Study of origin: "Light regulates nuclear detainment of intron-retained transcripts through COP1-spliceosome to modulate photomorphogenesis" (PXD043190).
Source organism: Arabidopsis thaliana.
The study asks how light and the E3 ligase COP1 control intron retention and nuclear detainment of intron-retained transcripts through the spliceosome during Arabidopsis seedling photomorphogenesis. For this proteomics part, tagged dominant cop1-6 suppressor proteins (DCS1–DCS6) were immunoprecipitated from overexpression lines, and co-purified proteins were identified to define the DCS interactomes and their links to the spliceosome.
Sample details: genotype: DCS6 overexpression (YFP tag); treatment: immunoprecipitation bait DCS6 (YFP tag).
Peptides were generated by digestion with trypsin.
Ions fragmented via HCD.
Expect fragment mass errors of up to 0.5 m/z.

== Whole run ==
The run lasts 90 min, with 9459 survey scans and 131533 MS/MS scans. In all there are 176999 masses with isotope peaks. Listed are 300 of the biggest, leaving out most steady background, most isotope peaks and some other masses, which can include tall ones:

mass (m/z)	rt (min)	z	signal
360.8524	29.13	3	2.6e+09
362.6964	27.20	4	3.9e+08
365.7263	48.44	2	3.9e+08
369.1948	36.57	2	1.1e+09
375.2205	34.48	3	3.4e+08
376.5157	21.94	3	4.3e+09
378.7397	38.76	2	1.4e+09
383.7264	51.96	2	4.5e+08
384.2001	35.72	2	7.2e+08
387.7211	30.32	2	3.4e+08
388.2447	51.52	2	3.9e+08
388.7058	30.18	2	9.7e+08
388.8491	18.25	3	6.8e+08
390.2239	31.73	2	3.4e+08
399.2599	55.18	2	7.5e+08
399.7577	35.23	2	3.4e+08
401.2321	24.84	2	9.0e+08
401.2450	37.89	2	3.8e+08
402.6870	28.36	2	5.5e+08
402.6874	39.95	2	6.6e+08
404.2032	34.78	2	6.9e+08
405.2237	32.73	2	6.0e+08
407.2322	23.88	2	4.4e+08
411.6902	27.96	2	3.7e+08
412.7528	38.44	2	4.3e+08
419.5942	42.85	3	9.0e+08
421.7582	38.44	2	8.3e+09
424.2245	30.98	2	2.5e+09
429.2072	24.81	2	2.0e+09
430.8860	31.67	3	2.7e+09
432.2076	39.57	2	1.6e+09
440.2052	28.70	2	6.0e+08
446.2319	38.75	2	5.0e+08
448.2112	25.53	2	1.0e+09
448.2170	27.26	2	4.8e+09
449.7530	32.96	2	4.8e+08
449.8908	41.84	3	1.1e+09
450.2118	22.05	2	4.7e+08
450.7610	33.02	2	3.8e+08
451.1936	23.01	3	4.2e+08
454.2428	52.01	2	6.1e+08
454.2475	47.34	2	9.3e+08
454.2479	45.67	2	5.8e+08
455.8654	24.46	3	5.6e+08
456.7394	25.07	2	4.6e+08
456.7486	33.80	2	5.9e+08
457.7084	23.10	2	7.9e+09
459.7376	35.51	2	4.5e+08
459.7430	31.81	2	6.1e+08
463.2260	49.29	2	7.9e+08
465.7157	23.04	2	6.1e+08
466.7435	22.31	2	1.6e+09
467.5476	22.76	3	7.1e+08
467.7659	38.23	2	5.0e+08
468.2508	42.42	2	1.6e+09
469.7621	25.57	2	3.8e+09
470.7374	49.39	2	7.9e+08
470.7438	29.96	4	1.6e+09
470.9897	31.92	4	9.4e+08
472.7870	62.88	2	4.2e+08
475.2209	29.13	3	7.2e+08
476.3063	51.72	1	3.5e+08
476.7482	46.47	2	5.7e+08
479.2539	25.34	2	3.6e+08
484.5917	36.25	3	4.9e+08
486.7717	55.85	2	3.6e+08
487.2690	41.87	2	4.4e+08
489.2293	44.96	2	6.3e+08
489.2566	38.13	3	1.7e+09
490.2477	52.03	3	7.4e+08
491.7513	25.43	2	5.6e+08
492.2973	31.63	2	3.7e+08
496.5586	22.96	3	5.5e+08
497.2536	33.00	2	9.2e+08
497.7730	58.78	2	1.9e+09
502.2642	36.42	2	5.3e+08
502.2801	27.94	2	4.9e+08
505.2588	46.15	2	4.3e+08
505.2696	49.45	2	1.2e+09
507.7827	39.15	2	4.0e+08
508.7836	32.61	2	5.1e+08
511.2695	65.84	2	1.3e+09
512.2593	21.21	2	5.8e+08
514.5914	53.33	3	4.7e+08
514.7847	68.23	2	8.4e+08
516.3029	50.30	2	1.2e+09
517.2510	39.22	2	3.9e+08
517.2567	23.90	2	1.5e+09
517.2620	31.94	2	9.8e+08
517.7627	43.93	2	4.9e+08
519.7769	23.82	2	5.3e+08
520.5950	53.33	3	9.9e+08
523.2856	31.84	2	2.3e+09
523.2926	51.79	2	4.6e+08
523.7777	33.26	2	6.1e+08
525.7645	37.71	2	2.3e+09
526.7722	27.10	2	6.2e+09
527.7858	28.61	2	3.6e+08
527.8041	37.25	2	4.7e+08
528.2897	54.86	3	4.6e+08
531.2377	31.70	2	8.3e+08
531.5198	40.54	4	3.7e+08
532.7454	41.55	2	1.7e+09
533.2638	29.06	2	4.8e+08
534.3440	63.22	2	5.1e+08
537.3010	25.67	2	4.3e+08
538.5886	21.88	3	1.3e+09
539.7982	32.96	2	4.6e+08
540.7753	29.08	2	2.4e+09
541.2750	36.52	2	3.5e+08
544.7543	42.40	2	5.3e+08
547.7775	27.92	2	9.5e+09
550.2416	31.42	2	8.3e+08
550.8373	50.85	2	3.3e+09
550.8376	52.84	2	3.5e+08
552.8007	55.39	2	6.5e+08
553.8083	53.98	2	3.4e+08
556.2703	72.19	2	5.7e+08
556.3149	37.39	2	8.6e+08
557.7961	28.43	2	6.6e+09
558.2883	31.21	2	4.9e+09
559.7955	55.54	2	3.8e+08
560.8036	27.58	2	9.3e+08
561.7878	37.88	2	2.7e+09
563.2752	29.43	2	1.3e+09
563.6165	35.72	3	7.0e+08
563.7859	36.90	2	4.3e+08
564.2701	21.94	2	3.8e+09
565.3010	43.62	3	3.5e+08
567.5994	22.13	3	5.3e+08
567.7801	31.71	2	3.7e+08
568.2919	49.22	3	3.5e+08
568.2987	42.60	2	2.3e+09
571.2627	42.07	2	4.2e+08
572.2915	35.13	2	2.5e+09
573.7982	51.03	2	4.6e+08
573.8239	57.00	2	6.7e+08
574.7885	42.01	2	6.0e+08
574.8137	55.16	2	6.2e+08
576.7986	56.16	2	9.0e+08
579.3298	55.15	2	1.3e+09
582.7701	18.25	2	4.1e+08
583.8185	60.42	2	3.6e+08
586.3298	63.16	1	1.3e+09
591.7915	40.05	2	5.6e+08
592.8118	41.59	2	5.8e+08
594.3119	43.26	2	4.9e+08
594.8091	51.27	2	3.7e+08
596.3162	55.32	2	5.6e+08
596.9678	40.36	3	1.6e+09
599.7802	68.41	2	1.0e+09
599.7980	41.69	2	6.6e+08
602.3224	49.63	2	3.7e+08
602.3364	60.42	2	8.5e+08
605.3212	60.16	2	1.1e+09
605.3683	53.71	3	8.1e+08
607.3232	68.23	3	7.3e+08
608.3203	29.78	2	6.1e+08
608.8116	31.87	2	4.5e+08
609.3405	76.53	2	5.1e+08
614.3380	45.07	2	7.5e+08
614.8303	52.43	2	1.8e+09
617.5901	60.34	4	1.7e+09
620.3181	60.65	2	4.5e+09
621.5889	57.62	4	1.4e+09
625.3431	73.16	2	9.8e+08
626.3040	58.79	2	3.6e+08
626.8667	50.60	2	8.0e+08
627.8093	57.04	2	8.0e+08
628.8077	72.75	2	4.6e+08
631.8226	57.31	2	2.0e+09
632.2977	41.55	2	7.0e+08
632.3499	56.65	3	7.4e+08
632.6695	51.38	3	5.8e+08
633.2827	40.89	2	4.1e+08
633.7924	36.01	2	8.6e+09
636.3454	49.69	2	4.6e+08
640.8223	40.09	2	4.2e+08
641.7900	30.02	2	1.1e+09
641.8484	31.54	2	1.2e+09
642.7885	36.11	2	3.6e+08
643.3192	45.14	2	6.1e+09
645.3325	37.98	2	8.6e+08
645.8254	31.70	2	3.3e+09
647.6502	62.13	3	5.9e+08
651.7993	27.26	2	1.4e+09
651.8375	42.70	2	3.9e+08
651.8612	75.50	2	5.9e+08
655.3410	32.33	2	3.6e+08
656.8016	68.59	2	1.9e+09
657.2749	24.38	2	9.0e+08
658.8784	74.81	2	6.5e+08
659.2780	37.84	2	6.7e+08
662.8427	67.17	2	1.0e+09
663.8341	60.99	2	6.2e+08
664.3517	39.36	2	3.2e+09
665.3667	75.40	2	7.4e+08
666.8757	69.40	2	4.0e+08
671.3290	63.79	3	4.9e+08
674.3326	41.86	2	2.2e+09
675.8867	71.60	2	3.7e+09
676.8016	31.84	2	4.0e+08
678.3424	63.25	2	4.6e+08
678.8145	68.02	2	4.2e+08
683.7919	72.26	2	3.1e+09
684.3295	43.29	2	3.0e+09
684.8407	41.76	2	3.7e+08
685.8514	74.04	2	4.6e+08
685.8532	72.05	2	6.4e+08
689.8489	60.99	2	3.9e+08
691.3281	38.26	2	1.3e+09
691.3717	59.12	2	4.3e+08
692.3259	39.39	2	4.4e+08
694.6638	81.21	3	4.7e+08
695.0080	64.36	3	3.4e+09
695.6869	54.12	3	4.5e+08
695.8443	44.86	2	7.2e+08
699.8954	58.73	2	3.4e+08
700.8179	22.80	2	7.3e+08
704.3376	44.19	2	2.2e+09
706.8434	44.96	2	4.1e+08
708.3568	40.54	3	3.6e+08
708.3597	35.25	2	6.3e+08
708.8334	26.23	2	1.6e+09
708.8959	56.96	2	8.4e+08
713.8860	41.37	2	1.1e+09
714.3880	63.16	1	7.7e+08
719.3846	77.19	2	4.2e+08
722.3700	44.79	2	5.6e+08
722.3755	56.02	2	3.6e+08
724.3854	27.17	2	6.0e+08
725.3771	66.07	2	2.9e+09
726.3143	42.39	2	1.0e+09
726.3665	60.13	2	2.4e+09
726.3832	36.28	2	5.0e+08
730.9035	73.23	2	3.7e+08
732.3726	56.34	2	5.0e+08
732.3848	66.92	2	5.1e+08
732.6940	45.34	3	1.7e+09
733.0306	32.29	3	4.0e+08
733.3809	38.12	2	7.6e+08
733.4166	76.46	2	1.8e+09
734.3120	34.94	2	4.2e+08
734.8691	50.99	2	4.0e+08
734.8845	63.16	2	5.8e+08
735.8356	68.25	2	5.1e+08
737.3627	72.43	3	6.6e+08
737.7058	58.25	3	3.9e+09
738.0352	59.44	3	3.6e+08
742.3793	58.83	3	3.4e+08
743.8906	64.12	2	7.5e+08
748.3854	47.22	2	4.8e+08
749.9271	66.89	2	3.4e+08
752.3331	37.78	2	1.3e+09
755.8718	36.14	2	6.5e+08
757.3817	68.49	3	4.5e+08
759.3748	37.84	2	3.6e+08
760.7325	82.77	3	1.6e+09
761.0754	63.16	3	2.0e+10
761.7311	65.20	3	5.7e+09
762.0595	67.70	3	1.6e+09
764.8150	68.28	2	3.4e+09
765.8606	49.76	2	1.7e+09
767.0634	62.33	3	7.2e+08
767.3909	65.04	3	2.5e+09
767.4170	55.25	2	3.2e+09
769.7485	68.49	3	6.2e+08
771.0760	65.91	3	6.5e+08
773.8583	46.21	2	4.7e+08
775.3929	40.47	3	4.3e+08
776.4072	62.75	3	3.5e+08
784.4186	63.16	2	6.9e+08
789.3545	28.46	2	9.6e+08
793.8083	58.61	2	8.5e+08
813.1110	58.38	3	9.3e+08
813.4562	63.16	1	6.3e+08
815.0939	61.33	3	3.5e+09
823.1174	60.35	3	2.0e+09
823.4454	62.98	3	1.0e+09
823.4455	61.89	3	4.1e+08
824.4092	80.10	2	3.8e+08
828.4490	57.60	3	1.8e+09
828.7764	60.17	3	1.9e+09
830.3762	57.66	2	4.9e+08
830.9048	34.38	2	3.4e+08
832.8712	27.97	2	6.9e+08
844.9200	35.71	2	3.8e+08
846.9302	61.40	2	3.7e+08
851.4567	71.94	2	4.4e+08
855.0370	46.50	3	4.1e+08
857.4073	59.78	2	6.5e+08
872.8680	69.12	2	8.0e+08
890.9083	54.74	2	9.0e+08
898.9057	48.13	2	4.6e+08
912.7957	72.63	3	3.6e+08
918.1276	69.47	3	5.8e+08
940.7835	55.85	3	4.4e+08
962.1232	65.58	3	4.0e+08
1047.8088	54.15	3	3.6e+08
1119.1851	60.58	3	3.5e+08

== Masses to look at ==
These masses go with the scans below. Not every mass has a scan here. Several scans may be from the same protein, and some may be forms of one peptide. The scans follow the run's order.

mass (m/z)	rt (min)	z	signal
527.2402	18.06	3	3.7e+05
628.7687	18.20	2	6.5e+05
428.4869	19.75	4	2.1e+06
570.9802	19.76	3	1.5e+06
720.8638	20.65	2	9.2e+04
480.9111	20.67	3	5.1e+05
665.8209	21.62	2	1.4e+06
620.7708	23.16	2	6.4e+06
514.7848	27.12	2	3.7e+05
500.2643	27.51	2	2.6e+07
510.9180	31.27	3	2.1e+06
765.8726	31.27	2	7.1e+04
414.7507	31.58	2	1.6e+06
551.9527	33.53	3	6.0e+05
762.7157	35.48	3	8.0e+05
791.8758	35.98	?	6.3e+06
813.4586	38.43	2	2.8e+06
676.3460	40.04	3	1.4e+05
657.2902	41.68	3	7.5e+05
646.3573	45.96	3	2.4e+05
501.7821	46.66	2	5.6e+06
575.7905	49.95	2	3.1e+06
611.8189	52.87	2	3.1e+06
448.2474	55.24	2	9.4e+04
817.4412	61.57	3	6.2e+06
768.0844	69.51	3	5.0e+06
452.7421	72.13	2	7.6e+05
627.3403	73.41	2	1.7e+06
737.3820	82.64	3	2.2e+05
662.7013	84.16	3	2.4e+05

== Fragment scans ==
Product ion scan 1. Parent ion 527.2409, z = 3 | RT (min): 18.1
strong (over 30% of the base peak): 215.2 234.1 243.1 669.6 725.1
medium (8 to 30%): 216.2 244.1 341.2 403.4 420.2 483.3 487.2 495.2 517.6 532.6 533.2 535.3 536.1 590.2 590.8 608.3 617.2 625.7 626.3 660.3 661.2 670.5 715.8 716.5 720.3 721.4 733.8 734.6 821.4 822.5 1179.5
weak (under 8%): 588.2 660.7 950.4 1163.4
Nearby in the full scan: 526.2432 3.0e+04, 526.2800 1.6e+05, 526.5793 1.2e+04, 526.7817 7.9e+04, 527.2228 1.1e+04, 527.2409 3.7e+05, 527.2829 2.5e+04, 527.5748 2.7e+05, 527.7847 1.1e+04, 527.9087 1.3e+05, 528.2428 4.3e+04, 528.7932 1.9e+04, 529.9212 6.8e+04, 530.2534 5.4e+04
Matched peaks: y2 (234.1), y4 (420.2), y5 (535.3), y7 (720.3), y8 (821.4), y9 (950.4), y10++ (533.2), y11 (1179.5), y11++ (590.2), y12++ (625.7), y13++ (669.6), y14++ (733.8), b2 (243.1), y13-H2O++ (660.3), y14-H2O++ (725.1), a2 (215.2), y12-NH3++ or y12-H2O++ (617.2), y7 13C (721.4), y8 13C (822.5)
What it could be:
1. LESADNETGKDGESK (confidence 0.99)
From: RNA-binding motif protein 25 (RBM25, Q8VY15)

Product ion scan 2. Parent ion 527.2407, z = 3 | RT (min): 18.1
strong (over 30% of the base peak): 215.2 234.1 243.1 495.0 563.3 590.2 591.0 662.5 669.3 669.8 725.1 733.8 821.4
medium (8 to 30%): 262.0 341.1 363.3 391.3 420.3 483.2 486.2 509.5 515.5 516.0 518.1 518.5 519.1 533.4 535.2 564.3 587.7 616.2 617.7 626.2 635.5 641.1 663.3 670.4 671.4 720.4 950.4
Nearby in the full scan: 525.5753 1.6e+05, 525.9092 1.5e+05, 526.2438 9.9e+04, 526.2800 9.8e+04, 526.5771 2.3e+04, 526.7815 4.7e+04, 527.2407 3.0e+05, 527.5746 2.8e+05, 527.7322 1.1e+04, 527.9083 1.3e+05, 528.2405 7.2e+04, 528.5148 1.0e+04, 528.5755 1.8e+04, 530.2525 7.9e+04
The same precursor as scan 1 and at about the same time. Shared peaks include scan 1's y4, y5, y7, y8, y9, y11++, y13++ and y14++.
Matched peaks: y2 (234.1), y3 (363.3), y4 (420.3), y5 (535.2), y7 (720.4), y8 (821.4), y9 (950.4), y11++ (590.2), y12++ (626.2), y13++ (669.3), y14++ (733.8), b2 (243.1), a2 (215.2)
What it could be:
1. LESADNETGKDGESK (confidence 0.99)
From: RNA-binding motif protein 25 (RBM25, Q8VY15)

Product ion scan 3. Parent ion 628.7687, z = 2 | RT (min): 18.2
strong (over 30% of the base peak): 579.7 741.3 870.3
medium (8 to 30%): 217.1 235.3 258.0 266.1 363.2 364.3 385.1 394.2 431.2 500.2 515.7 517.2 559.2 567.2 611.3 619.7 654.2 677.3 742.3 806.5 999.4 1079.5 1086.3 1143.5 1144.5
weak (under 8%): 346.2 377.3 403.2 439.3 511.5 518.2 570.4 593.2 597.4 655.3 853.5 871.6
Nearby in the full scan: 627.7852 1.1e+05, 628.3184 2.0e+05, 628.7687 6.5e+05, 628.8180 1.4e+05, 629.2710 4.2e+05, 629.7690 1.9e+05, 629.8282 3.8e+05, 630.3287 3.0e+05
Matched peaks: y5 (567.2), y6 (654.2), y7 (741.3), y8 (870.3), y9 (999.4), y9++ (500.2), y10 (1086.3), y11 (1143.5), b3 (258.0), prec-H2O++ (619.7), y6 13C (655.3), y7 13C (742.3), y11 13C (1144.5)
What it could be:
1. LGSEESSGSM[Oxidation]EK (confidence 0.99)
From: Myosin-1 (VIII-1, Q9LHE9)

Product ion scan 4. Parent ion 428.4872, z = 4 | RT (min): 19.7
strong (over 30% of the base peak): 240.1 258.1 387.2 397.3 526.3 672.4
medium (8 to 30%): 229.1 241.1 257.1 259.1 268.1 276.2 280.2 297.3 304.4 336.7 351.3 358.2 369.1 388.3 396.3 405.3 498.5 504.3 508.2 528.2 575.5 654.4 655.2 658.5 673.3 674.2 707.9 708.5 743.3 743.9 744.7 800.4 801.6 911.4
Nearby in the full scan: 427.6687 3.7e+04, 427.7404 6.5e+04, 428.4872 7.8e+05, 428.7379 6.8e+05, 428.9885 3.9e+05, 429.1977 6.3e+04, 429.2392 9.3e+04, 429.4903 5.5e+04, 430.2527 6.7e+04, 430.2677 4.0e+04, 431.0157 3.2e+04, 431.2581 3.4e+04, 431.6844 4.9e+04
Matched peaks: y2 (276.2), y3 (405.3), y4 (504.3), y5 (575.5), y6 (672.4), y7 (800.4), y11++ (658.5), y12++ (707.9), y13++ (743.3), b3 (297.3), b4 (396.3), b8 (911.4), b3-NH3 (280.2), y6 13C (673.3)
What it could be:
1. KPAVEEEKKPAVEEK (confidence 0.99)
From: Plasma membrane-associated cation-binding protein 2 (PCAP2, Q9LU05)

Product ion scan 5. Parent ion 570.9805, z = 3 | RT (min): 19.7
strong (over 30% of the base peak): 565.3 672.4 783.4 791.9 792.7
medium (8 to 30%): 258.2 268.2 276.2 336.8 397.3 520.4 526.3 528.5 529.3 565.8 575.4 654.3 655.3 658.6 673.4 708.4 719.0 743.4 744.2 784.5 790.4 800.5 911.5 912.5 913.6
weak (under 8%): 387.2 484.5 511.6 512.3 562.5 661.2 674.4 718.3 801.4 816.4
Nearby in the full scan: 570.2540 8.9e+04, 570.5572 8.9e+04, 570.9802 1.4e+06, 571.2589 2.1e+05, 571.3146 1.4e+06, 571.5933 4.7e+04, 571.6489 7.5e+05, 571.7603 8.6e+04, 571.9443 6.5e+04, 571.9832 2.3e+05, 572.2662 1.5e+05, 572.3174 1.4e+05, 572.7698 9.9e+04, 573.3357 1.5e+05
Same neutral mass as scan 4, in a different charge state and at about the same time. Shared peaks include that scan's b8, y2, y5, y6, y7, y11++, y12++ and y13++.
Matched peaks: y2 (276.2), y5 (575.4), y6 (672.4), y6++ (336.8), y7 (800.5), y11++ (658.6), y12++ (708.4), y13++ (743.4), y14++ (791.9), b7 (783.4), b8 (911.5), b13++ (718.3), y2-H2O (258.2), y3-H2O (387.2), y6-NH3 (655.3), b9-H2O++ (511.6), b9++ or y9-H2O++ (520.4), prec-H2O+++ (565.3), y6 13C (673.4), b7 13C (784.5), y7 13C (801.4), b8 13C (912.5)
What it could be:
1. KPAVEEEKKPAVEEK (confidence 0.99)
From: Plasma membrane-associated cation-binding protein 2 (PCAP2, Q9LU05)

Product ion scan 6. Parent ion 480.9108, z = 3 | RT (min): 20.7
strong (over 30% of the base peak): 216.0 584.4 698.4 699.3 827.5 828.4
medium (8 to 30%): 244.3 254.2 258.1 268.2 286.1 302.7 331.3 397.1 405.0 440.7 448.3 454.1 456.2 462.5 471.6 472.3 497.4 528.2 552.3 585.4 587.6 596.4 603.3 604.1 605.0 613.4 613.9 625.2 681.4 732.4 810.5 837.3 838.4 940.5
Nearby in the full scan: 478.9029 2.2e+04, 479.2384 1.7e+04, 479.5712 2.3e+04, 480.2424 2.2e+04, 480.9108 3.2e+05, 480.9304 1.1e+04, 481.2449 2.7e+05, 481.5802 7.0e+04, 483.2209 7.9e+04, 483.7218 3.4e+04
Matched peaks: y3 (331.3), y4++ (244.3), y5 (584.4), y6 (698.4), y7 (827.5), y8 (940.5), y9++ (528.2), y11++ (613.4), b2 (216.0), y5 13C (585.4), y7 13C (828.4)
What it could be:
1. SQNGNIENPRPSK (confidence 0.99)
From: Allene oxide cyclase 2, chloroplastic (AOC2, Q9LS02)

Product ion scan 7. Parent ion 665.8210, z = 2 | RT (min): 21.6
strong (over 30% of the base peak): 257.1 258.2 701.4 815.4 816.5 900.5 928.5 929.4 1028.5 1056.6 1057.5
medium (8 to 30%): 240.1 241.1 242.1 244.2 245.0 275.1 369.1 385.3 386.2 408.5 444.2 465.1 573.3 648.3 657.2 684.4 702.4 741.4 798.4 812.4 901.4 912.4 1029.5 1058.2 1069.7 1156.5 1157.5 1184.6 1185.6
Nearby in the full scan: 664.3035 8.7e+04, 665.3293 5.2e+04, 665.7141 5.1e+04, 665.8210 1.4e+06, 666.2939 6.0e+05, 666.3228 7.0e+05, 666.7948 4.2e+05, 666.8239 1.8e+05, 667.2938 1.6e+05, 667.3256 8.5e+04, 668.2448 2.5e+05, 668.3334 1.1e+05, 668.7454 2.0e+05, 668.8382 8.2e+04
Matched peaks: y2 (275.1), b2 (244.2), b4 (444.2), b5 (573.3), b6 (701.4), b7 (815.4), b7++ (408.5), b8 (928.5), b9 (1056.6), b10 (1184.6), y2-H2O (257.1), y2-NH3 (258.2), y3-H2O (385.3), y6-NH3 (741.4), y10-H2O (1156.5), b6-NH3 (684.4), b7-NH3 (798.4), prec-H2O++ (657.2), b6 13C (702.4), b7 13C (816.5), b8 13C (929.4), b9 13C (1057.5), y10-H2O 13C (1157.5), b10 13C (1185.6)
What it could be:
1. RSAEEQNLQQQ (confidence 0.99)
From: RNA-binding motif protein 25 (RBM25, Q8VY15)

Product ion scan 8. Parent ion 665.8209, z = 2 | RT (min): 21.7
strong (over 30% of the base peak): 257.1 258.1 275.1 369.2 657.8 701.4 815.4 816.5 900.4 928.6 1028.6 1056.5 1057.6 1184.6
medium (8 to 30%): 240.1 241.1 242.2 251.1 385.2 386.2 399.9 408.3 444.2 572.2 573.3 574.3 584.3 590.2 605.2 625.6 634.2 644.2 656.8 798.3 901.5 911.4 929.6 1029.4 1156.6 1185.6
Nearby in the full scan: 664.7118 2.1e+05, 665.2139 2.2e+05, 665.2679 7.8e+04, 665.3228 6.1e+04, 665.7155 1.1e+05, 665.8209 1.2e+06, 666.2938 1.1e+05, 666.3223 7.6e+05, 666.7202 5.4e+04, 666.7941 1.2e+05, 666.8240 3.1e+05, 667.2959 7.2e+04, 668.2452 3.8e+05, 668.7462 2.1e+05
Same precursor as scan 7 and at about the same time. Recurring here: scan 7's b5, b6, b7, b7++, b8, b9, b10 and y2.
Matched peaks: y2 (275.1), b4 (444.2), b5 (573.3), b6 (701.4), b7 (815.4), b7++ (408.3), b8 (928.6), b9 (1056.5), b10 (1184.6), y2-H2O (257.1), y3-H2O (385.2), y3-NH3 (386.2), b7-NH3 (798.3), b8-NH3 (911.4), a10 or y10-H2O (1156.6), prec-H2O++ (656.8), prec-NH3++ (657.8), b7 13C (816.5), b8 13C (929.6), b9 13C (1057.6), b10 13C (1185.6)
What it could be:
1. RSAEEQNLQQQ (confidence 0.99)
From: RNA-binding motif protein 25 (RBM25, Q8VY15)

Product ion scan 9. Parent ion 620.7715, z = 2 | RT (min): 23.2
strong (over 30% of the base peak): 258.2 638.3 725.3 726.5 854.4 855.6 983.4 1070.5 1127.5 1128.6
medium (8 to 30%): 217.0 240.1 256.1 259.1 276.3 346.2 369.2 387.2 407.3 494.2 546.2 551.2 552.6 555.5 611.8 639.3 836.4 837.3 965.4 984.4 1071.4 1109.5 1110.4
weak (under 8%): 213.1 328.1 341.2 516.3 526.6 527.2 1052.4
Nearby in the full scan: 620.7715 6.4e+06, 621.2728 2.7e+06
Relative to scan 3, the neutral mass is about 15.99 Da lighter. The peaks in common include that scan's b3. Shifted by that mass: scan 3's y5 to 551.2, y6 to 638.3, y7 to 725.3, y8 to 854.4, y9 to 983.4.
Matched peaks: y2 (276.3), y3 (407.3), y4 (494.2), y5 (551.2), y6 (638.3), y7 (725.3), y8 (854.4), y9 (983.4), y10 (1070.5), y11 (1127.5), b3 (258.2), b4 (387.2), b5 (516.3), b10 (965.4), y8-H2O (836.4), y10-H2O (1052.4), y10-H2O++ (526.6), y11-H2O (1109.5), y11-H2O++ (555.5), b3-H2O (240.1), b4-H2O (369.2), prec-H2O++ (611.8), y6 13C (639.3), y7 13C (726.5), y8-H2O 13C (837.3), y8 13C (855.6), y9 13C (984.4), y10 13C (1071.4), y11 13C (1128.6)
What it could be:
1. LGSEESSGSMEK (confidence 0.99)
From: Myosin-1 (VIII-1, Q9LHE9)

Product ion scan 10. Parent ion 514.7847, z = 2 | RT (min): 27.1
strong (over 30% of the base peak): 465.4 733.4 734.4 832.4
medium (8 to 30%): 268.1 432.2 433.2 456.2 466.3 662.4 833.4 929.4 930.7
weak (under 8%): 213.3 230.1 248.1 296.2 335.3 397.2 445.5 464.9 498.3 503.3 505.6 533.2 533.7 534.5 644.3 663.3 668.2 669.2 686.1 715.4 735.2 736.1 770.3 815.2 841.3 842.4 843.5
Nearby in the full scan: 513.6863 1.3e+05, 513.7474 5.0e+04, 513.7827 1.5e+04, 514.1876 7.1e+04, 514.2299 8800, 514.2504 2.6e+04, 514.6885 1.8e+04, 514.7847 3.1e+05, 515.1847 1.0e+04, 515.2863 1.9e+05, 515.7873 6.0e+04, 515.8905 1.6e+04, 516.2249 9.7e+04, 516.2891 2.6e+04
Matched peaks: y2 (248.1), y3 (335.3), y4 (432.2), y5 (533.2), y6 (662.4), y7 (733.4), y8 (832.4), y9 (929.4), y9++ (465.4), b3 (296.2), y2-H2O (230.1), y6-H2O (644.3), y7-H2O (715.4), y9-H2O++ (456.2), a3 (268.1), y6 13C (663.3), y7 13C (734.4), y8 13C (833.4)
What it could be:
1. VPVAETPSTK (confidence 0.99)
From: Plasma membrane-associated cation-binding protein 2 (PCAP2, Q9LU05)

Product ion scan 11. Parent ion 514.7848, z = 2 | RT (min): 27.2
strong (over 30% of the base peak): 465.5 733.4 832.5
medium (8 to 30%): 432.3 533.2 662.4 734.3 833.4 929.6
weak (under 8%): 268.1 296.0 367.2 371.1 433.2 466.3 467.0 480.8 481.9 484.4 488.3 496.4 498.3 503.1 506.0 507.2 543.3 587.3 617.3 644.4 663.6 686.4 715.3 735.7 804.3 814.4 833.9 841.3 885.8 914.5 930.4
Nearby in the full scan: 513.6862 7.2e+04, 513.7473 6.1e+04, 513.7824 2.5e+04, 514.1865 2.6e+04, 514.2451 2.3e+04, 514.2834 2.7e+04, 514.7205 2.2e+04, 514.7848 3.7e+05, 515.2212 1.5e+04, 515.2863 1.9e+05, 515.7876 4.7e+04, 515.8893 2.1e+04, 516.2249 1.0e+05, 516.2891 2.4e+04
The same precursor as scan 10 and at about the same time. The peaks in common include scan 10's y4, y5, y6, y7, y8, y9 and y9++.
Matched peaks: y4 (432.3), y5 (533.2), y6 (662.4), y7 (733.4), y8 (832.5), y9 (929.6), y9++ (465.5), b5 (496.4), y6-H2O (644.4), y7-H2O (715.3), y8-H2O (814.4), a3 (268.1), y4 13C (433.2), y6 13C (663.6), y7 13C (734.3), y8 13C (833.4), y9 13C (930.4)
What it could be:
1. VPVAETPSTK (confidence 0.99)
From: Plasma membrane-associated cation-binding protein 2 (PCAP2, Q9LU05)

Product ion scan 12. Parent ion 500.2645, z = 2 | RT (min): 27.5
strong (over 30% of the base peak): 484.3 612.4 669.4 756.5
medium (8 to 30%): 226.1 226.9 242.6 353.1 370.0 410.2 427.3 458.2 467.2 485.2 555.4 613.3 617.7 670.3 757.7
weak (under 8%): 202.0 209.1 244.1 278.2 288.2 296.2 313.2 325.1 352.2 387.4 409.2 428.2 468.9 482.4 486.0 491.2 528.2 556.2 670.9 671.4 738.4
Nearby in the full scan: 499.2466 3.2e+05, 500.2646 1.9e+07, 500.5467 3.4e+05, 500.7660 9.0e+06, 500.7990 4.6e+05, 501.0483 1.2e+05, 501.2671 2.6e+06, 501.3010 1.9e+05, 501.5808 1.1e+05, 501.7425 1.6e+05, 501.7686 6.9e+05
Matched peaks: y2 (288.2), y3 (387.4), y4 (484.3), y5 (555.4), y5++ (278.2), y6 (612.4), y7 (669.4), y8 (756.5), b2 (244.1), y4-NH3 (467.2), y8-H2O (738.4), b2-H2O (226.1), b3-H2O (313.2), y4 13C (485.2), y5 13C (556.2), y8 13C (757.7)
What it could be:
1. ENSGGAPVIR (confidence 0.99)
From: Homeobox-leucine zipper protein ANTHOCYANINLESS 2 (ANL2, Q0WV12)

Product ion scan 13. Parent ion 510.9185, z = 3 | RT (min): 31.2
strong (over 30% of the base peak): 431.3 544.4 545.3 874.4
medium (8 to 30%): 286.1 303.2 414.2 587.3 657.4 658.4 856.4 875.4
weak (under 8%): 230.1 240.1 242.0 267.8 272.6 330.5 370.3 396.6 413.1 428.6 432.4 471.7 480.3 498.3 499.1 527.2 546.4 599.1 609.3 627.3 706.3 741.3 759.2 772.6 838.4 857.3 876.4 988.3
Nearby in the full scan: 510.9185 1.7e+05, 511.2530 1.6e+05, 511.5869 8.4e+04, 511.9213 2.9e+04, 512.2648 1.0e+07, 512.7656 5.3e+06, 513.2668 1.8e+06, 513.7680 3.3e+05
Matched peaks: y2 (303.2), y3 (431.3), y4 (544.4), y5 (657.4), y6 (772.6), b6 (759.2), b7 (874.4), y2-NH3 (286.1), y3-NH3 (414.2), b3-NH3 (370.3), b4-H2O (498.3), b5-H2O (627.3), b6-H2O (741.3), b7-H2O (856.4), y3 13C (432.4), y4 13C (545.3), b7 13C (875.4)
What it could be:
1. EKEEENDILQQR (confidence 0.90)
From: Myosin-1 (VIII-1, Q9LHE9)

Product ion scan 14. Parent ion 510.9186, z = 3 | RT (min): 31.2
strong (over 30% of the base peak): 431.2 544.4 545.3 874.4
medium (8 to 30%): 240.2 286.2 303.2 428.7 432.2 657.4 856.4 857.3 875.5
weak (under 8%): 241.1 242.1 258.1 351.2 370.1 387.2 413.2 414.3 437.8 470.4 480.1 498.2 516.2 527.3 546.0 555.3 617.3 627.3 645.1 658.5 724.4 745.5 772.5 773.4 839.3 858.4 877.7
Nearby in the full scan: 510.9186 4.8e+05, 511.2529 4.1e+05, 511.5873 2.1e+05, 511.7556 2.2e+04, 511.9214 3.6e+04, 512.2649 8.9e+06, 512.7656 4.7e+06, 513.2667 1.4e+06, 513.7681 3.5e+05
The same precursor as scan 13 and at about the same time. Shared peaks include scan 13's b7, y2, y3, y4, y5 and y6.
Matched peaks: y2 (303.2), y3 (431.2), y4 (544.4), y5 (657.4), y6 (772.5), b3 (387.2), b4 (516.2), b7 (874.4), b7++ (437.8), y2-NH3 (286.2), y3-NH3 (414.3), y4-NH3 (527.3), b2-H2O (240.2), b4-H2O (498.2), b5-H2O (627.3), b7-H2O (856.4), b7-H2O++ (428.7), a5 (617.3), y3 13C (432.2), y4 13C (545.3), y5 13C (658.5), b7 13C (875.5)
What it could be:
1. EKEEENDILQQR (confidence 0.99)
From: Myosin-1 (VIII-1, Q9LHE9)

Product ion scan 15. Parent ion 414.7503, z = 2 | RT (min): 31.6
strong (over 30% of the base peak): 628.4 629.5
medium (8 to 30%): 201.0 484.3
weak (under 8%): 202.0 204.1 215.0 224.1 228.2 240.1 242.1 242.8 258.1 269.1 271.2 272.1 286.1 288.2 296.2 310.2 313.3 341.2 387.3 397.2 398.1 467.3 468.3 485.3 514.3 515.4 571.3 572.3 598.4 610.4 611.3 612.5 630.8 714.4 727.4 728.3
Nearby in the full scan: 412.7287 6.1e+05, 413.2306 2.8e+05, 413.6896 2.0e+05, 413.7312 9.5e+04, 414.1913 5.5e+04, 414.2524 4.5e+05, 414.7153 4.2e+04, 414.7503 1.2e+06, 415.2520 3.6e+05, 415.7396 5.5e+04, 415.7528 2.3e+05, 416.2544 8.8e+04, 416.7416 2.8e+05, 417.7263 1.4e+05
Matched peaks: y3 (387.3), y4 (484.3), y4++ (242.8), y5 (571.3), y6 (628.4), y7 (727.4), b2 (201.0), y2-NH3 (271.2), y4-NH3 (467.3), y6-H2O (610.4), y4-NH3 13C (468.3), y4 13C (485.3), y5 13C (572.3), y6 13C (629.5), y7 13C (728.3)
What it could be:
1. TVGSPVIR (confidence 0.99)
From: E3 ubiquitin-protein ligase UPL2 (UPL2, Q8H0T4)

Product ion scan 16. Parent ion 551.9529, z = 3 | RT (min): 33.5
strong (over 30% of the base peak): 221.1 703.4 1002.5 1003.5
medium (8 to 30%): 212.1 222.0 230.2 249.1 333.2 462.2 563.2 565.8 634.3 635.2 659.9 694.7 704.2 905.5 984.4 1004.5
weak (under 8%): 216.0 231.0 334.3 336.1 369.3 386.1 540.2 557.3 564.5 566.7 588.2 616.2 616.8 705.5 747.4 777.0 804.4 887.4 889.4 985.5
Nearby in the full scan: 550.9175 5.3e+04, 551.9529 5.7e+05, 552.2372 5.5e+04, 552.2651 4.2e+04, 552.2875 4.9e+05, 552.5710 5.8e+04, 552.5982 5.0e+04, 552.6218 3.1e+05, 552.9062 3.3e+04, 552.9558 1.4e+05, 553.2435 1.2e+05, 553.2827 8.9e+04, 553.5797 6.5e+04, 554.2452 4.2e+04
Matched peaks: y3 (333.2), y4 (462.2), y5 (563.2), y6 (634.3), y7 (747.4), y8 (804.4), y9 (905.5), y10 (1002.5), y11++ (565.8), y12++ (616.8), y13++ (659.9), y14++ (703.4), y15++ (777.0), b2 (249.1), b3 (336.1), b4++ (212.1), y9-H2O (887.4), b9-H2O (889.4), a2 (221.1), y10 13C (1003.5)
What it could be:
1. TFSSTKPTGLATEASR (confidence 0.99)
From: Homeobox-leucine zipper protein ANTHOCYANINLESS 2 (ANL2, Q0WV12)

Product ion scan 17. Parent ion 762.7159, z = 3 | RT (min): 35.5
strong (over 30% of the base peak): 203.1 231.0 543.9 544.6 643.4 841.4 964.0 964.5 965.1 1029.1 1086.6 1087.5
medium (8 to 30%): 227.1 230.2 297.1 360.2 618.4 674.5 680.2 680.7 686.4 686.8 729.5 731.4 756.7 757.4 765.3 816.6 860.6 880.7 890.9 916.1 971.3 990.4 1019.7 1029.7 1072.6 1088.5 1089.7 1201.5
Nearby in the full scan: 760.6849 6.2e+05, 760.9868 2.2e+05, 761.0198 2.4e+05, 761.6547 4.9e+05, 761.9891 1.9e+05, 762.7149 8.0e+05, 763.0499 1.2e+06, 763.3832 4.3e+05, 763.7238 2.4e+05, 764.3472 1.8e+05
Matched peaks: y6 (618.4), y7 (731.4), y8 (860.6), y10 (1086.6), y10++ (543.9), y18++ (964.0), y18+++ (643.4), y19+++ (686.4), b2 (231.0), b3 (360.2), b9 (971.3), b10 (1072.6), y19-H2O++ (1019.7), a2 (203.1), prec-H2O+++ (756.7), y10 13C (1087.5)
What it could be:
1. TEEPAKEGETKPEEIIATGEK (confidence 0.90)
From: Plasma membrane-associated cation-binding protein 2 (PCAP2, Q9LU05)

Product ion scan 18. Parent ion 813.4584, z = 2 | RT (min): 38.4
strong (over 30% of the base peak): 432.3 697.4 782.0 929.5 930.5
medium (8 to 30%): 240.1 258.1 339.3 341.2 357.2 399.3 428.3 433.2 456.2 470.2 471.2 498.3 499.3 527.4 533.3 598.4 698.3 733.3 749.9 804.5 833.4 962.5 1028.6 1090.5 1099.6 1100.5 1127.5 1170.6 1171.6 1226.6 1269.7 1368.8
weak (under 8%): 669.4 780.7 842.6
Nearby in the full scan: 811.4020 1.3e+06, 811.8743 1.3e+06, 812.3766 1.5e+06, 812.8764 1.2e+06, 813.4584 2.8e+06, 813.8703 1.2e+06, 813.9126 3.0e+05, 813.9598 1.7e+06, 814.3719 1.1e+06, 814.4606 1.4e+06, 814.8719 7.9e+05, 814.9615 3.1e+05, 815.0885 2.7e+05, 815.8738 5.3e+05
Relative to scan 11, this peptide measures about 597.35 Da heavier. The peaks in common include that scan's y4, y5, y7 and y9.
Matched peaks: y4 (432.3), y5 (533.3), y7 (733.3), y9 (929.5), y10 (1028.6), y11 (1099.6), y12 (1170.6), y13 (1269.7), y14 (1368.8), y15++ (749.9), b2 (258.1), b3 (357.2), b4 (456.2), b5 (527.4), b6 (598.4), b7 (697.4), b2-H2O (240.1), b3-H2O (339.3), a4 (428.3), a5 (499.3), a7 (669.4), prec-H2O++ (804.5), y4 13C (433.2), b7 13C (698.3), y9 13C (930.5), y11 13C (1100.5), y12 13C (1171.6)
What it could be:
1. KEVVAAVPVAETPSTK (confidence 0.99)
From: Plasma membrane-associated cation-binding protein 2 (PCAP2, Q9LU05)

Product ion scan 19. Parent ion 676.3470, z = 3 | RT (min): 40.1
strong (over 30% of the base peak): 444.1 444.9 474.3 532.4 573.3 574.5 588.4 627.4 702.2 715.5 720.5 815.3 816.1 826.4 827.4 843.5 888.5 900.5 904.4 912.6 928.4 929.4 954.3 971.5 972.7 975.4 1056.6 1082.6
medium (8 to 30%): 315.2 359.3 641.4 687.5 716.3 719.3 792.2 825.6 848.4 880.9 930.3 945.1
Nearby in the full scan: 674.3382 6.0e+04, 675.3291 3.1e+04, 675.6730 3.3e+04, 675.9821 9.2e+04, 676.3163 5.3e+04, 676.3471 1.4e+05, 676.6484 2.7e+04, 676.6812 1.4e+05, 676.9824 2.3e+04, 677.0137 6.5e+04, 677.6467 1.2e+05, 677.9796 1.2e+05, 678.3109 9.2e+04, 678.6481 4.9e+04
Against scan 7, this peptide measures about 696.39 Da heavier. The peaks in common include scan 7's b4, b5, b7, b8 and b9. Moved by the same mass: that scan's y2 to 971.5 (y8 here).
Matched peaks: y3 (359.3), y4 (474.3), y6 (715.5), y7 (843.5), y8 (971.5), y13++ (792.2), b3 (315.2), b4 (444.1), b5 (573.3), b7 (815.3), b8 (928.4), b9 (1056.6), y14-NH3++ or y14-H2O++ (848.4), b7 13C (816.1)
What it could be:
1. RSAEEQNLQQQQLDALR (confidence 0.99)
From: RNA-binding motif protein 25 (RBM25, Q8VY15)

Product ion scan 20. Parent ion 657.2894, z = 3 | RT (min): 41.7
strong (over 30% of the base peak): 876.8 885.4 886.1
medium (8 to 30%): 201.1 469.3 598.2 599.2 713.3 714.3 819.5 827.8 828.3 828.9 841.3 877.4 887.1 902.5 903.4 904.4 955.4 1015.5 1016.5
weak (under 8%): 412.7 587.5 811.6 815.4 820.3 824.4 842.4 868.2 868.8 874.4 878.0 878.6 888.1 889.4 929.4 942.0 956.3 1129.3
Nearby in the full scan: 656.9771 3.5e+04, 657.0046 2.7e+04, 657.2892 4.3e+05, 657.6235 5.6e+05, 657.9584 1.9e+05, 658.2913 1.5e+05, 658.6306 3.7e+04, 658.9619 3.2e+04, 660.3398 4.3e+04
Matched peaks: y3 (469.3), y4 (598.2), y5 (713.3), y6 (841.3), y7 (955.4), y13++ (828.3), y14++ (885.4), y15++ (942.0), b2 (201.1), b8 (902.5), b9 (1015.5), b15-H2O++ (889.4), y14-H2O++ or y14-NH3++ (876.8), y6 13C (842.4), b8 13C (903.4), y7 13C (956.3)
What it could be:
1. SLDGERDELNQDEYMR (confidence 0.99)
From: Homeobox-leucine zipper protein ANTHOCYANINLESS 2 (ANL2, Q0WV12)

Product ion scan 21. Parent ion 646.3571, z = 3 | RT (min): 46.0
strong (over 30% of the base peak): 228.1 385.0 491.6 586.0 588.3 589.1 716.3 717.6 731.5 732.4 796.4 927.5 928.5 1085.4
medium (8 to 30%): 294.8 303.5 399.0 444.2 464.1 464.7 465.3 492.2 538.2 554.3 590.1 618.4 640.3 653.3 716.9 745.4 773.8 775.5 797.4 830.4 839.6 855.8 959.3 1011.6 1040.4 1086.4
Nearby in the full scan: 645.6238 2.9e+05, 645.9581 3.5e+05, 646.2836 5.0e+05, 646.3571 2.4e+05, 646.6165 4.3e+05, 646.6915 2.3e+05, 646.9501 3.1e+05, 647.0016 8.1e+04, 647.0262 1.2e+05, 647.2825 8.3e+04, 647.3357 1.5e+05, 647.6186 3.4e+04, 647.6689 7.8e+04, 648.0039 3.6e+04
Matched peaks: y6 (618.4), y8 (830.4), y9 (927.5), y9++ (464.1), b10++ (554.3), y7 or b14++ (731.5), prec-H2O+++ (640.3), y9 13C (928.5)
What it could be:
1. KEEAKPVEVPVLAAAEEK (confidence 0.90)
From: Plasma membrane-associated cation-binding protein 2 (PCAP2, Q9LU05)

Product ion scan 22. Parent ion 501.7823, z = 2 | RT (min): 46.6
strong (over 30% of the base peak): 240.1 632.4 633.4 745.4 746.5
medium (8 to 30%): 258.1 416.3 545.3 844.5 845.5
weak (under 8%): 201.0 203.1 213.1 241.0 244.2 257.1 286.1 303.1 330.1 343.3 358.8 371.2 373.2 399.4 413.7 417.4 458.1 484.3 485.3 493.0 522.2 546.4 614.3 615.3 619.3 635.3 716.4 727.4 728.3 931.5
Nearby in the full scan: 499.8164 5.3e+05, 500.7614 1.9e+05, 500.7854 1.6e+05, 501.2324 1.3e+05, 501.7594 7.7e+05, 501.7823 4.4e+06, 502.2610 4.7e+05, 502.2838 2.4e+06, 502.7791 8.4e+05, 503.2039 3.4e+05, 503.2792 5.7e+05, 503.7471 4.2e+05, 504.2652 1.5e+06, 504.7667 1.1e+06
Matched peaks: y2 (303.1), y3 (416.3), y4 (545.3), y5 (632.4), y6 (745.4), y6++ (373.2), y7 (844.5), y8 (931.5), b3 (258.1), b4 (371.2), y2-NH3 (286.1), y5-H2O (614.3), y5-NH3 (615.3), y6-H2O (727.4), y6-NH3 (728.3), b3-H2O (240.1), a4 (343.3), y3 13C (417.4), y4 13C (546.4), y5 13C (633.4), y6 13C (746.5), y7 13C (845.5)
What it could be:
1. ASVLSELQR (confidence 0.99)
From: Myosin-1 (VIII-1, Q9LHE9)

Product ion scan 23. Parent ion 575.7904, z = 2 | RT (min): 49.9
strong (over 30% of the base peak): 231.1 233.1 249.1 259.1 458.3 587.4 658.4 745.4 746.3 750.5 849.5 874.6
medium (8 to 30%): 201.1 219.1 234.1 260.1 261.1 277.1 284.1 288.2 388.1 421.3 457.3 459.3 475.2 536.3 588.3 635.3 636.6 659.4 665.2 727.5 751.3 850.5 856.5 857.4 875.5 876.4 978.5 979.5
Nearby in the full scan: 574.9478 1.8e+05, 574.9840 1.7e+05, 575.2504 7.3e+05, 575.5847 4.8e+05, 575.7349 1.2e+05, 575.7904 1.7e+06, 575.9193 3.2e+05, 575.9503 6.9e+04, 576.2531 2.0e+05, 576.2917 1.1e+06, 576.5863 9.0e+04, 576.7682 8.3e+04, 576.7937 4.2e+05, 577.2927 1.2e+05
Matched peaks: y2 (288.2), y4 (458.3), y5 (587.4), y6 (658.4), y7 (745.4), y8 (874.6), b2 (277.1), b7 (750.5), y7-H2O (727.5), y8-H2O (856.5), b2-H2O (259.1), b3-H2O (388.1), b4-H2O (475.2), a2 (249.1), a5 (536.3), y4 13C (459.3), y5 13C (588.3), y6 13C (659.4), y7 13C (746.3), b7 13C (751.3), y8 13C (875.5)
What it could be:
1. EFESAEGILR (confidence 0.99)
From: RNA-binding motif protein 25 (RBM25, Q8VY15)

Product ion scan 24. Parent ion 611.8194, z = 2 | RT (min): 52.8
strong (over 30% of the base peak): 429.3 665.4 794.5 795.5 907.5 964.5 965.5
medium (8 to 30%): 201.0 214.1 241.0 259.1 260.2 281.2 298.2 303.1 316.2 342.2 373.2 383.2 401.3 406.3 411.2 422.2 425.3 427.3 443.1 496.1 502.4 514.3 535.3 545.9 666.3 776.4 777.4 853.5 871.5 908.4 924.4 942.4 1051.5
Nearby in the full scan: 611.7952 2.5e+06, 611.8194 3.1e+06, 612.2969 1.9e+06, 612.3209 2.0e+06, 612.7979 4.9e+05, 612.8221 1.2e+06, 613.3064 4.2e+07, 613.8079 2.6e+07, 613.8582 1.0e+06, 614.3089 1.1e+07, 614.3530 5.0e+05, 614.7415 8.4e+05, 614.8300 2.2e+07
Matched peaks: y2 (260.2), y3 (373.2), y4 (502.4), y5 (665.4), y6 (794.5), y7 (907.5), y8 (964.5), y9 (1051.5), b4 (259.1), b5 (316.2), b6 (429.3), y6-H2O (776.4), b4-H2O (241.0), b5-H2O (298.2), b6-H2O (411.2), a6 (401.3), y5 13C (666.3), y6 13C (795.5), y7 13C (908.4), y8 13C (965.5)
What it could be:
1. GGGSGIEYEILK (confidence 0.99)
From: Myosin-1 (VIII-1, Q9LHE9) (or a close relative)

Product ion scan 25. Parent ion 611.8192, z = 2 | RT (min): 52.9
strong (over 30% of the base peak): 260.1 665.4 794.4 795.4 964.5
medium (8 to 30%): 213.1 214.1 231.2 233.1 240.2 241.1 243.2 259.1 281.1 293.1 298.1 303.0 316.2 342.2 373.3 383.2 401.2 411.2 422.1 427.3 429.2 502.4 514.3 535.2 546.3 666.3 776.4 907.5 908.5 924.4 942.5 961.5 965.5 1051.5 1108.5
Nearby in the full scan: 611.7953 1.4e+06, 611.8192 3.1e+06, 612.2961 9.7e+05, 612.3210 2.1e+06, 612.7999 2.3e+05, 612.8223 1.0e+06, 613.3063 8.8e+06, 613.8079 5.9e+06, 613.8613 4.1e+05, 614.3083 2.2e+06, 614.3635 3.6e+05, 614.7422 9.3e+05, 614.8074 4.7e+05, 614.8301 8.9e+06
The same precursor as scan 24 and at about the same time. The peaks in common include scan 24's y2, y3, y4, y5, y6, y7, y8 and y9.
Matched peaks: y2 (260.1), y3 (373.3), y4 (502.4), y5 (665.4), y6 (794.4), y7 (907.5), y8 (964.5), y9 (1051.5), y10 (1108.5), b4 (259.1), b5 (316.2), b6 (429.2), y2-NH3 (243.2), y6-H2O (776.4), b4-H2O (241.1), b5-H2O (298.1), b6-H2O (411.2), a4 (231.2), a6 (401.2), y5 13C (666.3), y6 13C (795.4), y7 13C (908.5), y8 13C (965.5)
What it could be:
1. GGGSGIEYEILK (confidence 0.99)
From: Myosin-1 (VIII-1, Q9LHE9) (or a close relative)

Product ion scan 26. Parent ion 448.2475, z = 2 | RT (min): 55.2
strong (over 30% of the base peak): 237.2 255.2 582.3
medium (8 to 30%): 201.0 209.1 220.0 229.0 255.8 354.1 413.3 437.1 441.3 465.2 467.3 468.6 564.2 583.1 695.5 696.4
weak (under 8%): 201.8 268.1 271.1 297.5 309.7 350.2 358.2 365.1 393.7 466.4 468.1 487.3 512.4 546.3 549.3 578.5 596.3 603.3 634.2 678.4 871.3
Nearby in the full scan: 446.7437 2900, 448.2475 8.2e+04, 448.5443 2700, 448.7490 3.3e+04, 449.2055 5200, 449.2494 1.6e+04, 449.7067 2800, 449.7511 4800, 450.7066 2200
Matched peaks: y2 (255.2), y3 (354.1), y4 (467.3), y5 (582.3), y6 (695.5), b2 (201.0), y2-H2O (237.2), y4 13C (468.1)
What it could be:
1. EALDIVHV (confidence 0.99)
From: Myosin-1 (VIII-1, Q9LHE9) (or a close relative)

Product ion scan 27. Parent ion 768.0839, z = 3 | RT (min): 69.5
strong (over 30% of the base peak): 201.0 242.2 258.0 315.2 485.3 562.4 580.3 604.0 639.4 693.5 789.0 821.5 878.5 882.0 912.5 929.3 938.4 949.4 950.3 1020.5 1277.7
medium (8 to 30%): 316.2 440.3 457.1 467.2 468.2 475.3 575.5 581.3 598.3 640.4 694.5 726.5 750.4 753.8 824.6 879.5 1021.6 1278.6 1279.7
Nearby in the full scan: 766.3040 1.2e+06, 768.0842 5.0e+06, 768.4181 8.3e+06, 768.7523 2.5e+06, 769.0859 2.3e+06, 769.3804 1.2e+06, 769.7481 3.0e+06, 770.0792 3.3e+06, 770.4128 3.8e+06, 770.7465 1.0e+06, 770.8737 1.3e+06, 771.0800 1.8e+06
Matched peaks: none
What it could be: unidentified

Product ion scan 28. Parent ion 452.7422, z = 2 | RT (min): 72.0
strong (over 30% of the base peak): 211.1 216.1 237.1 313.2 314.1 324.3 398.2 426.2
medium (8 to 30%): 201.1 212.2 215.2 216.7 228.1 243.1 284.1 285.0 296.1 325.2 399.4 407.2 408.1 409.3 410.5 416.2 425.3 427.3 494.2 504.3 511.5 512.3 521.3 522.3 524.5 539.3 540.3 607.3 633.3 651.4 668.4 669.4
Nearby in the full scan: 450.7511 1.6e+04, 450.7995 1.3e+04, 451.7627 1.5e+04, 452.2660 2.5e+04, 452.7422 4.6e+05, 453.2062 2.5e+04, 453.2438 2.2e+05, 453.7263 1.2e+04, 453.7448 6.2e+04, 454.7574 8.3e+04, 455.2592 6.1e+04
Matched peaks: y2 (237.1), b2 (216.1), b3 (313.2), b4 (426.2), b5 (539.3), b6 (668.4), b3-NH3 (296.1), b5-H2O (521.3), b5-NH3 (522.3), b6-NH3 (651.4)
What it could be:
1. TNPILEAF (confidence 0.95)
From: Myosin-1 (VIII-1, Q9LHE9) (or a close relative)

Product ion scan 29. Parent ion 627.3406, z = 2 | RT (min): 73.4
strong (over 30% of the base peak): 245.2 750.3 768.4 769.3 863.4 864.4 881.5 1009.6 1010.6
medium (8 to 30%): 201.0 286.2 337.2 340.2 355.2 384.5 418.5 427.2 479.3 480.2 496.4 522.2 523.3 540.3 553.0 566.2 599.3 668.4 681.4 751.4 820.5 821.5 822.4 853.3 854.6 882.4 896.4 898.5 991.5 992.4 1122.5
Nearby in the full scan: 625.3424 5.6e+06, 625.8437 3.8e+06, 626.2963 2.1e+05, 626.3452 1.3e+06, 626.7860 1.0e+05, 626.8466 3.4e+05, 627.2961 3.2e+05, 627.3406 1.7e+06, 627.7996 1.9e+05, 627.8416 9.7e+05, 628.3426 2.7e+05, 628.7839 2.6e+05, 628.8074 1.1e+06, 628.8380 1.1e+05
Matched peaks: y2 (245.2), b4 (479.3), b5 (566.2), b6 (681.4), b7 (768.4), b8 (881.5), b9 (1009.6), b10 (1122.5), y3-H2O (355.2), b7-H2O (750.3), b8-H2O (863.4), b9-H2O (991.5), b9-NH3 (992.4), a2 (201.0), b7-H2O 13C (751.4), b7 13C (769.3), b8-H2O 13C (864.4), b8 13C (882.4), b9 13C (1010.6)
What it could be:
1. DLLHSDSIQLL (confidence 0.99)
From: Myosin-1 (VIII-1, Q9LHE9) (or a close relative)

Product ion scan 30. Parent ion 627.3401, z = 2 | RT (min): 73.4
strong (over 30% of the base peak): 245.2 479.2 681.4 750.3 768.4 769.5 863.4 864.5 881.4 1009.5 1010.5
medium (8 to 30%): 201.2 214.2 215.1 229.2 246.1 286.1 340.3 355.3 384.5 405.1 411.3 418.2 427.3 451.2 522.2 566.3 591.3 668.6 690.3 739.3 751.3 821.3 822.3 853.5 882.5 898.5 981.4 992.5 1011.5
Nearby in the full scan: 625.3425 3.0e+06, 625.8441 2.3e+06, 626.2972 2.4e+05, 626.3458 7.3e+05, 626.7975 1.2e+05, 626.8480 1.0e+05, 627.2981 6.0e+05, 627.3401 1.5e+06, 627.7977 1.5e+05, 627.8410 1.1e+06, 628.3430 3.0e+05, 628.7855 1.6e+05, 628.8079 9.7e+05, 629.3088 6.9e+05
The same precursor as scan 29 and at about the same time. The peaks in common include scan 29's b4, b5, b6, b7, b8, b9 and y2.
Matched peaks: y2 (245.2), b2 (229.2), b4 (479.2), b5 (566.3), b6 (681.4), b7 (768.4), b8 (881.4), b9 (1009.5), y3-H2O (355.3), b7-H2O (750.3), b8-H2O (863.4), b9-NH3 (992.5), a2 (201.2), a4 (451.2), a8 (853.5), b7-H2O 13C (751.3), b7 13C (769.5), b8-H2O 13C (864.5), b8 13C (882.5), b9 13C (1010.5)
What it could be:
1. DLLHSDSIQLL (confidence 0.99)
From: Myosin-1 (VIII-1, Q9LHE9) (or a close relative)

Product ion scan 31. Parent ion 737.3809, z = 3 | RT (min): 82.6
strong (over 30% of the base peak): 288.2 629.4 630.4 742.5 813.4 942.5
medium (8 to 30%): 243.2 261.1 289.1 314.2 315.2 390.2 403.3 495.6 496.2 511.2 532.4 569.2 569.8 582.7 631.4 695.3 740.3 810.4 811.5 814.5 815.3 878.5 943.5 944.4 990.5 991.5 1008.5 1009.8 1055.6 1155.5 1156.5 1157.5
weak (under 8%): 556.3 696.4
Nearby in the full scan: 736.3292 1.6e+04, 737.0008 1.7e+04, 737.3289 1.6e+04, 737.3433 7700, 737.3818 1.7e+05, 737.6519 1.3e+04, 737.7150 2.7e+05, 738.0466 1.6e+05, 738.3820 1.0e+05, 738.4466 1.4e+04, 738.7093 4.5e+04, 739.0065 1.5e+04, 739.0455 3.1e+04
Matched peaks: y2 (288.2), y3 (403.3), y4 (532.4), y5 (629.4), y5++ (315.2), y6 (742.5), y7 (813.4), y8 (942.5), y9 (1055.6), b5 (511.2), b7 (695.3), b8 (810.4), b10 (1008.5), b11 (1155.5), b10-H2O (990.5), y5 13C (630.4), b8 13C (811.5), y7 13C (814.5), y8 13C (943.5), b11 13C (1156.5)
What it could be:
1. APEVNAIDPTFLEALPEDLR (confidence 0.99)
From: E3 ubiquitin-protein ligase UPL2 (UPL2, Q8H0T4) (or a close relative)

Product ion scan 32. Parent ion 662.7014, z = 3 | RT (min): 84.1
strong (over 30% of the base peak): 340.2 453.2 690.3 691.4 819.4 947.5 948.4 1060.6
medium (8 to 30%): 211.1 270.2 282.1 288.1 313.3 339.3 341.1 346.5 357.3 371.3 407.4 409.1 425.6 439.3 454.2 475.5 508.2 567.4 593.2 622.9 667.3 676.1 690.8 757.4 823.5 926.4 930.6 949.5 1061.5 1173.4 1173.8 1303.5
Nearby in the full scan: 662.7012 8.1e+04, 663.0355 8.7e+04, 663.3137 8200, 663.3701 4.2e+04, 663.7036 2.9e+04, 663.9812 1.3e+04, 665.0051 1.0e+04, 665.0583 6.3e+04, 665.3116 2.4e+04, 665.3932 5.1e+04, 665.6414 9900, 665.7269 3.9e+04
Matched peaks: y3 (409.1), y5 (593.2), y6 (690.3), y7 (819.4), y8 (947.5), y9 (1060.6), y13++ (757.4), b3 (288.1), b8++ (407.4), b9 (926.4), b3-H2O (270.2), y8 13C (948.4), y9 13C (1061.5)
What it could be:
1. SVTSVPLELIQEPLASFR (confidence 0.99)
From: E3 ubiquitin-protein ligase UPL2 (UPL2, Q8H0T4)

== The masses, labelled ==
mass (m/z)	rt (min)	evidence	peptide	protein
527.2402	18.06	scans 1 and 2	LESADNETGKDGESK	RBM25
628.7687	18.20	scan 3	LGSEESSGSM[Oxidation]EK	VIII-1
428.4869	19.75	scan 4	KPAVEEEKKPAVEEK	PCAP2
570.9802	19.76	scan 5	KPAVEEEKKPAVEEK	PCAP2
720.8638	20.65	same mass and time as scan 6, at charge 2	SQNGNIENPRPSK	AOC2
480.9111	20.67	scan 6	SQNGNIENPRPSK	AOC2
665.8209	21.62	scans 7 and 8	RSAEEQNLQQQ	RBM25
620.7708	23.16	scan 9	LGSEESSGSMEK	VIII-1
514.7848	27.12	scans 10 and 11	VPVAETPSTK	PCAP2
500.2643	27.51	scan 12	ENSGGAPVIR	ANL2
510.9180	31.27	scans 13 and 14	EKEEENDILQQR	VIII-1
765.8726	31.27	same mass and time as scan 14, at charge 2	EKEEENDILQQR	VIII-1
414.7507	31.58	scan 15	TVGSPVIR	UPL2
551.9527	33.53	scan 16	TFSSTKPTGLATEASR	ANL2
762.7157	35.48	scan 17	TEEPAKEGETKPEEIIATGEK	PCAP2
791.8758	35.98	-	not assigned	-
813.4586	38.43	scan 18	KEVVAAVPVAETPSTK	PCAP2
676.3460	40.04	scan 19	RSAEEQNLQQQQLDALR	RBM25
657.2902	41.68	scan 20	SLDGERDELNQDEYMR	ANL2
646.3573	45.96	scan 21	KEEAKPVEVPVLAAAEEK	PCAP2
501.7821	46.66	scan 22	ASVLSELQR	VIII-1
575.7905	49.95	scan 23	EFESAEGILR	RBM25
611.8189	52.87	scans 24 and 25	GGGSGIEYEILK	VIII-1 (or a close relative)
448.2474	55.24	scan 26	EALDIVHV	VIII-1 (or a close relative)
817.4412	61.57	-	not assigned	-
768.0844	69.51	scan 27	not assigned	-
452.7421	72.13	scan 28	TNPILEAF	VIII-1 (or a close relative)
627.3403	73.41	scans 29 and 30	DLLHSDSIQLL	VIII-1 (or a close relative)
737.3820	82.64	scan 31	APEVNAIDPTFLEALPEDLR	UPL2 (or a close relative)
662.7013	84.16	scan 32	SVTSVPLELIQEPLASFR	UPL2

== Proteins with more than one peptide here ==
- Scans 1, 2, 7, 8, 19 and 23: 4 peptides of RNA-binding motif protein 25 (RBM25, Q8VY15). These scans cover residues 250-259, 321-335 and 565-581 of its 899 residues.
- Scans 3, 9, 13, 14, 22, 24, 25, 26, 28, 29 and 30: 7 peptides of Myosin-1 (VIII-1, Q9LHE9). These scans cover residues 277-296, 400-407, 659-669, 954-962, 973-984 and 1141-1152 of its 1166 residues. 4 of the peptides could also come from a close relative.
- Scans 4, 5, 10, 11, 17, 18 and 21: 5 peptides of Plasma membrane-associated cation-binding protein 2 (PCAP2, Q9LU05). These scans cover residues 44-64, 73-90, 107-121 and 129-144 of its 168 residues.
- Scans 12, 16 and 20: 3 peptides of Homeobox-leucine zipper protein ANTHOCYANINLESS 2 (ANL2, Q0WV12). These scans cover residues 347-378 and 474-483 of its 802 residues.
- Scans 15, 31 and 32: 3 peptides of E3 ubiquitin-protein ligase UPL2 (UPL2, Q8H0T4). These scans cover residues 21-38, 2587-2606 and 3556-3563 of its 3658 residues. 1 of the peptides could also come from a close relative.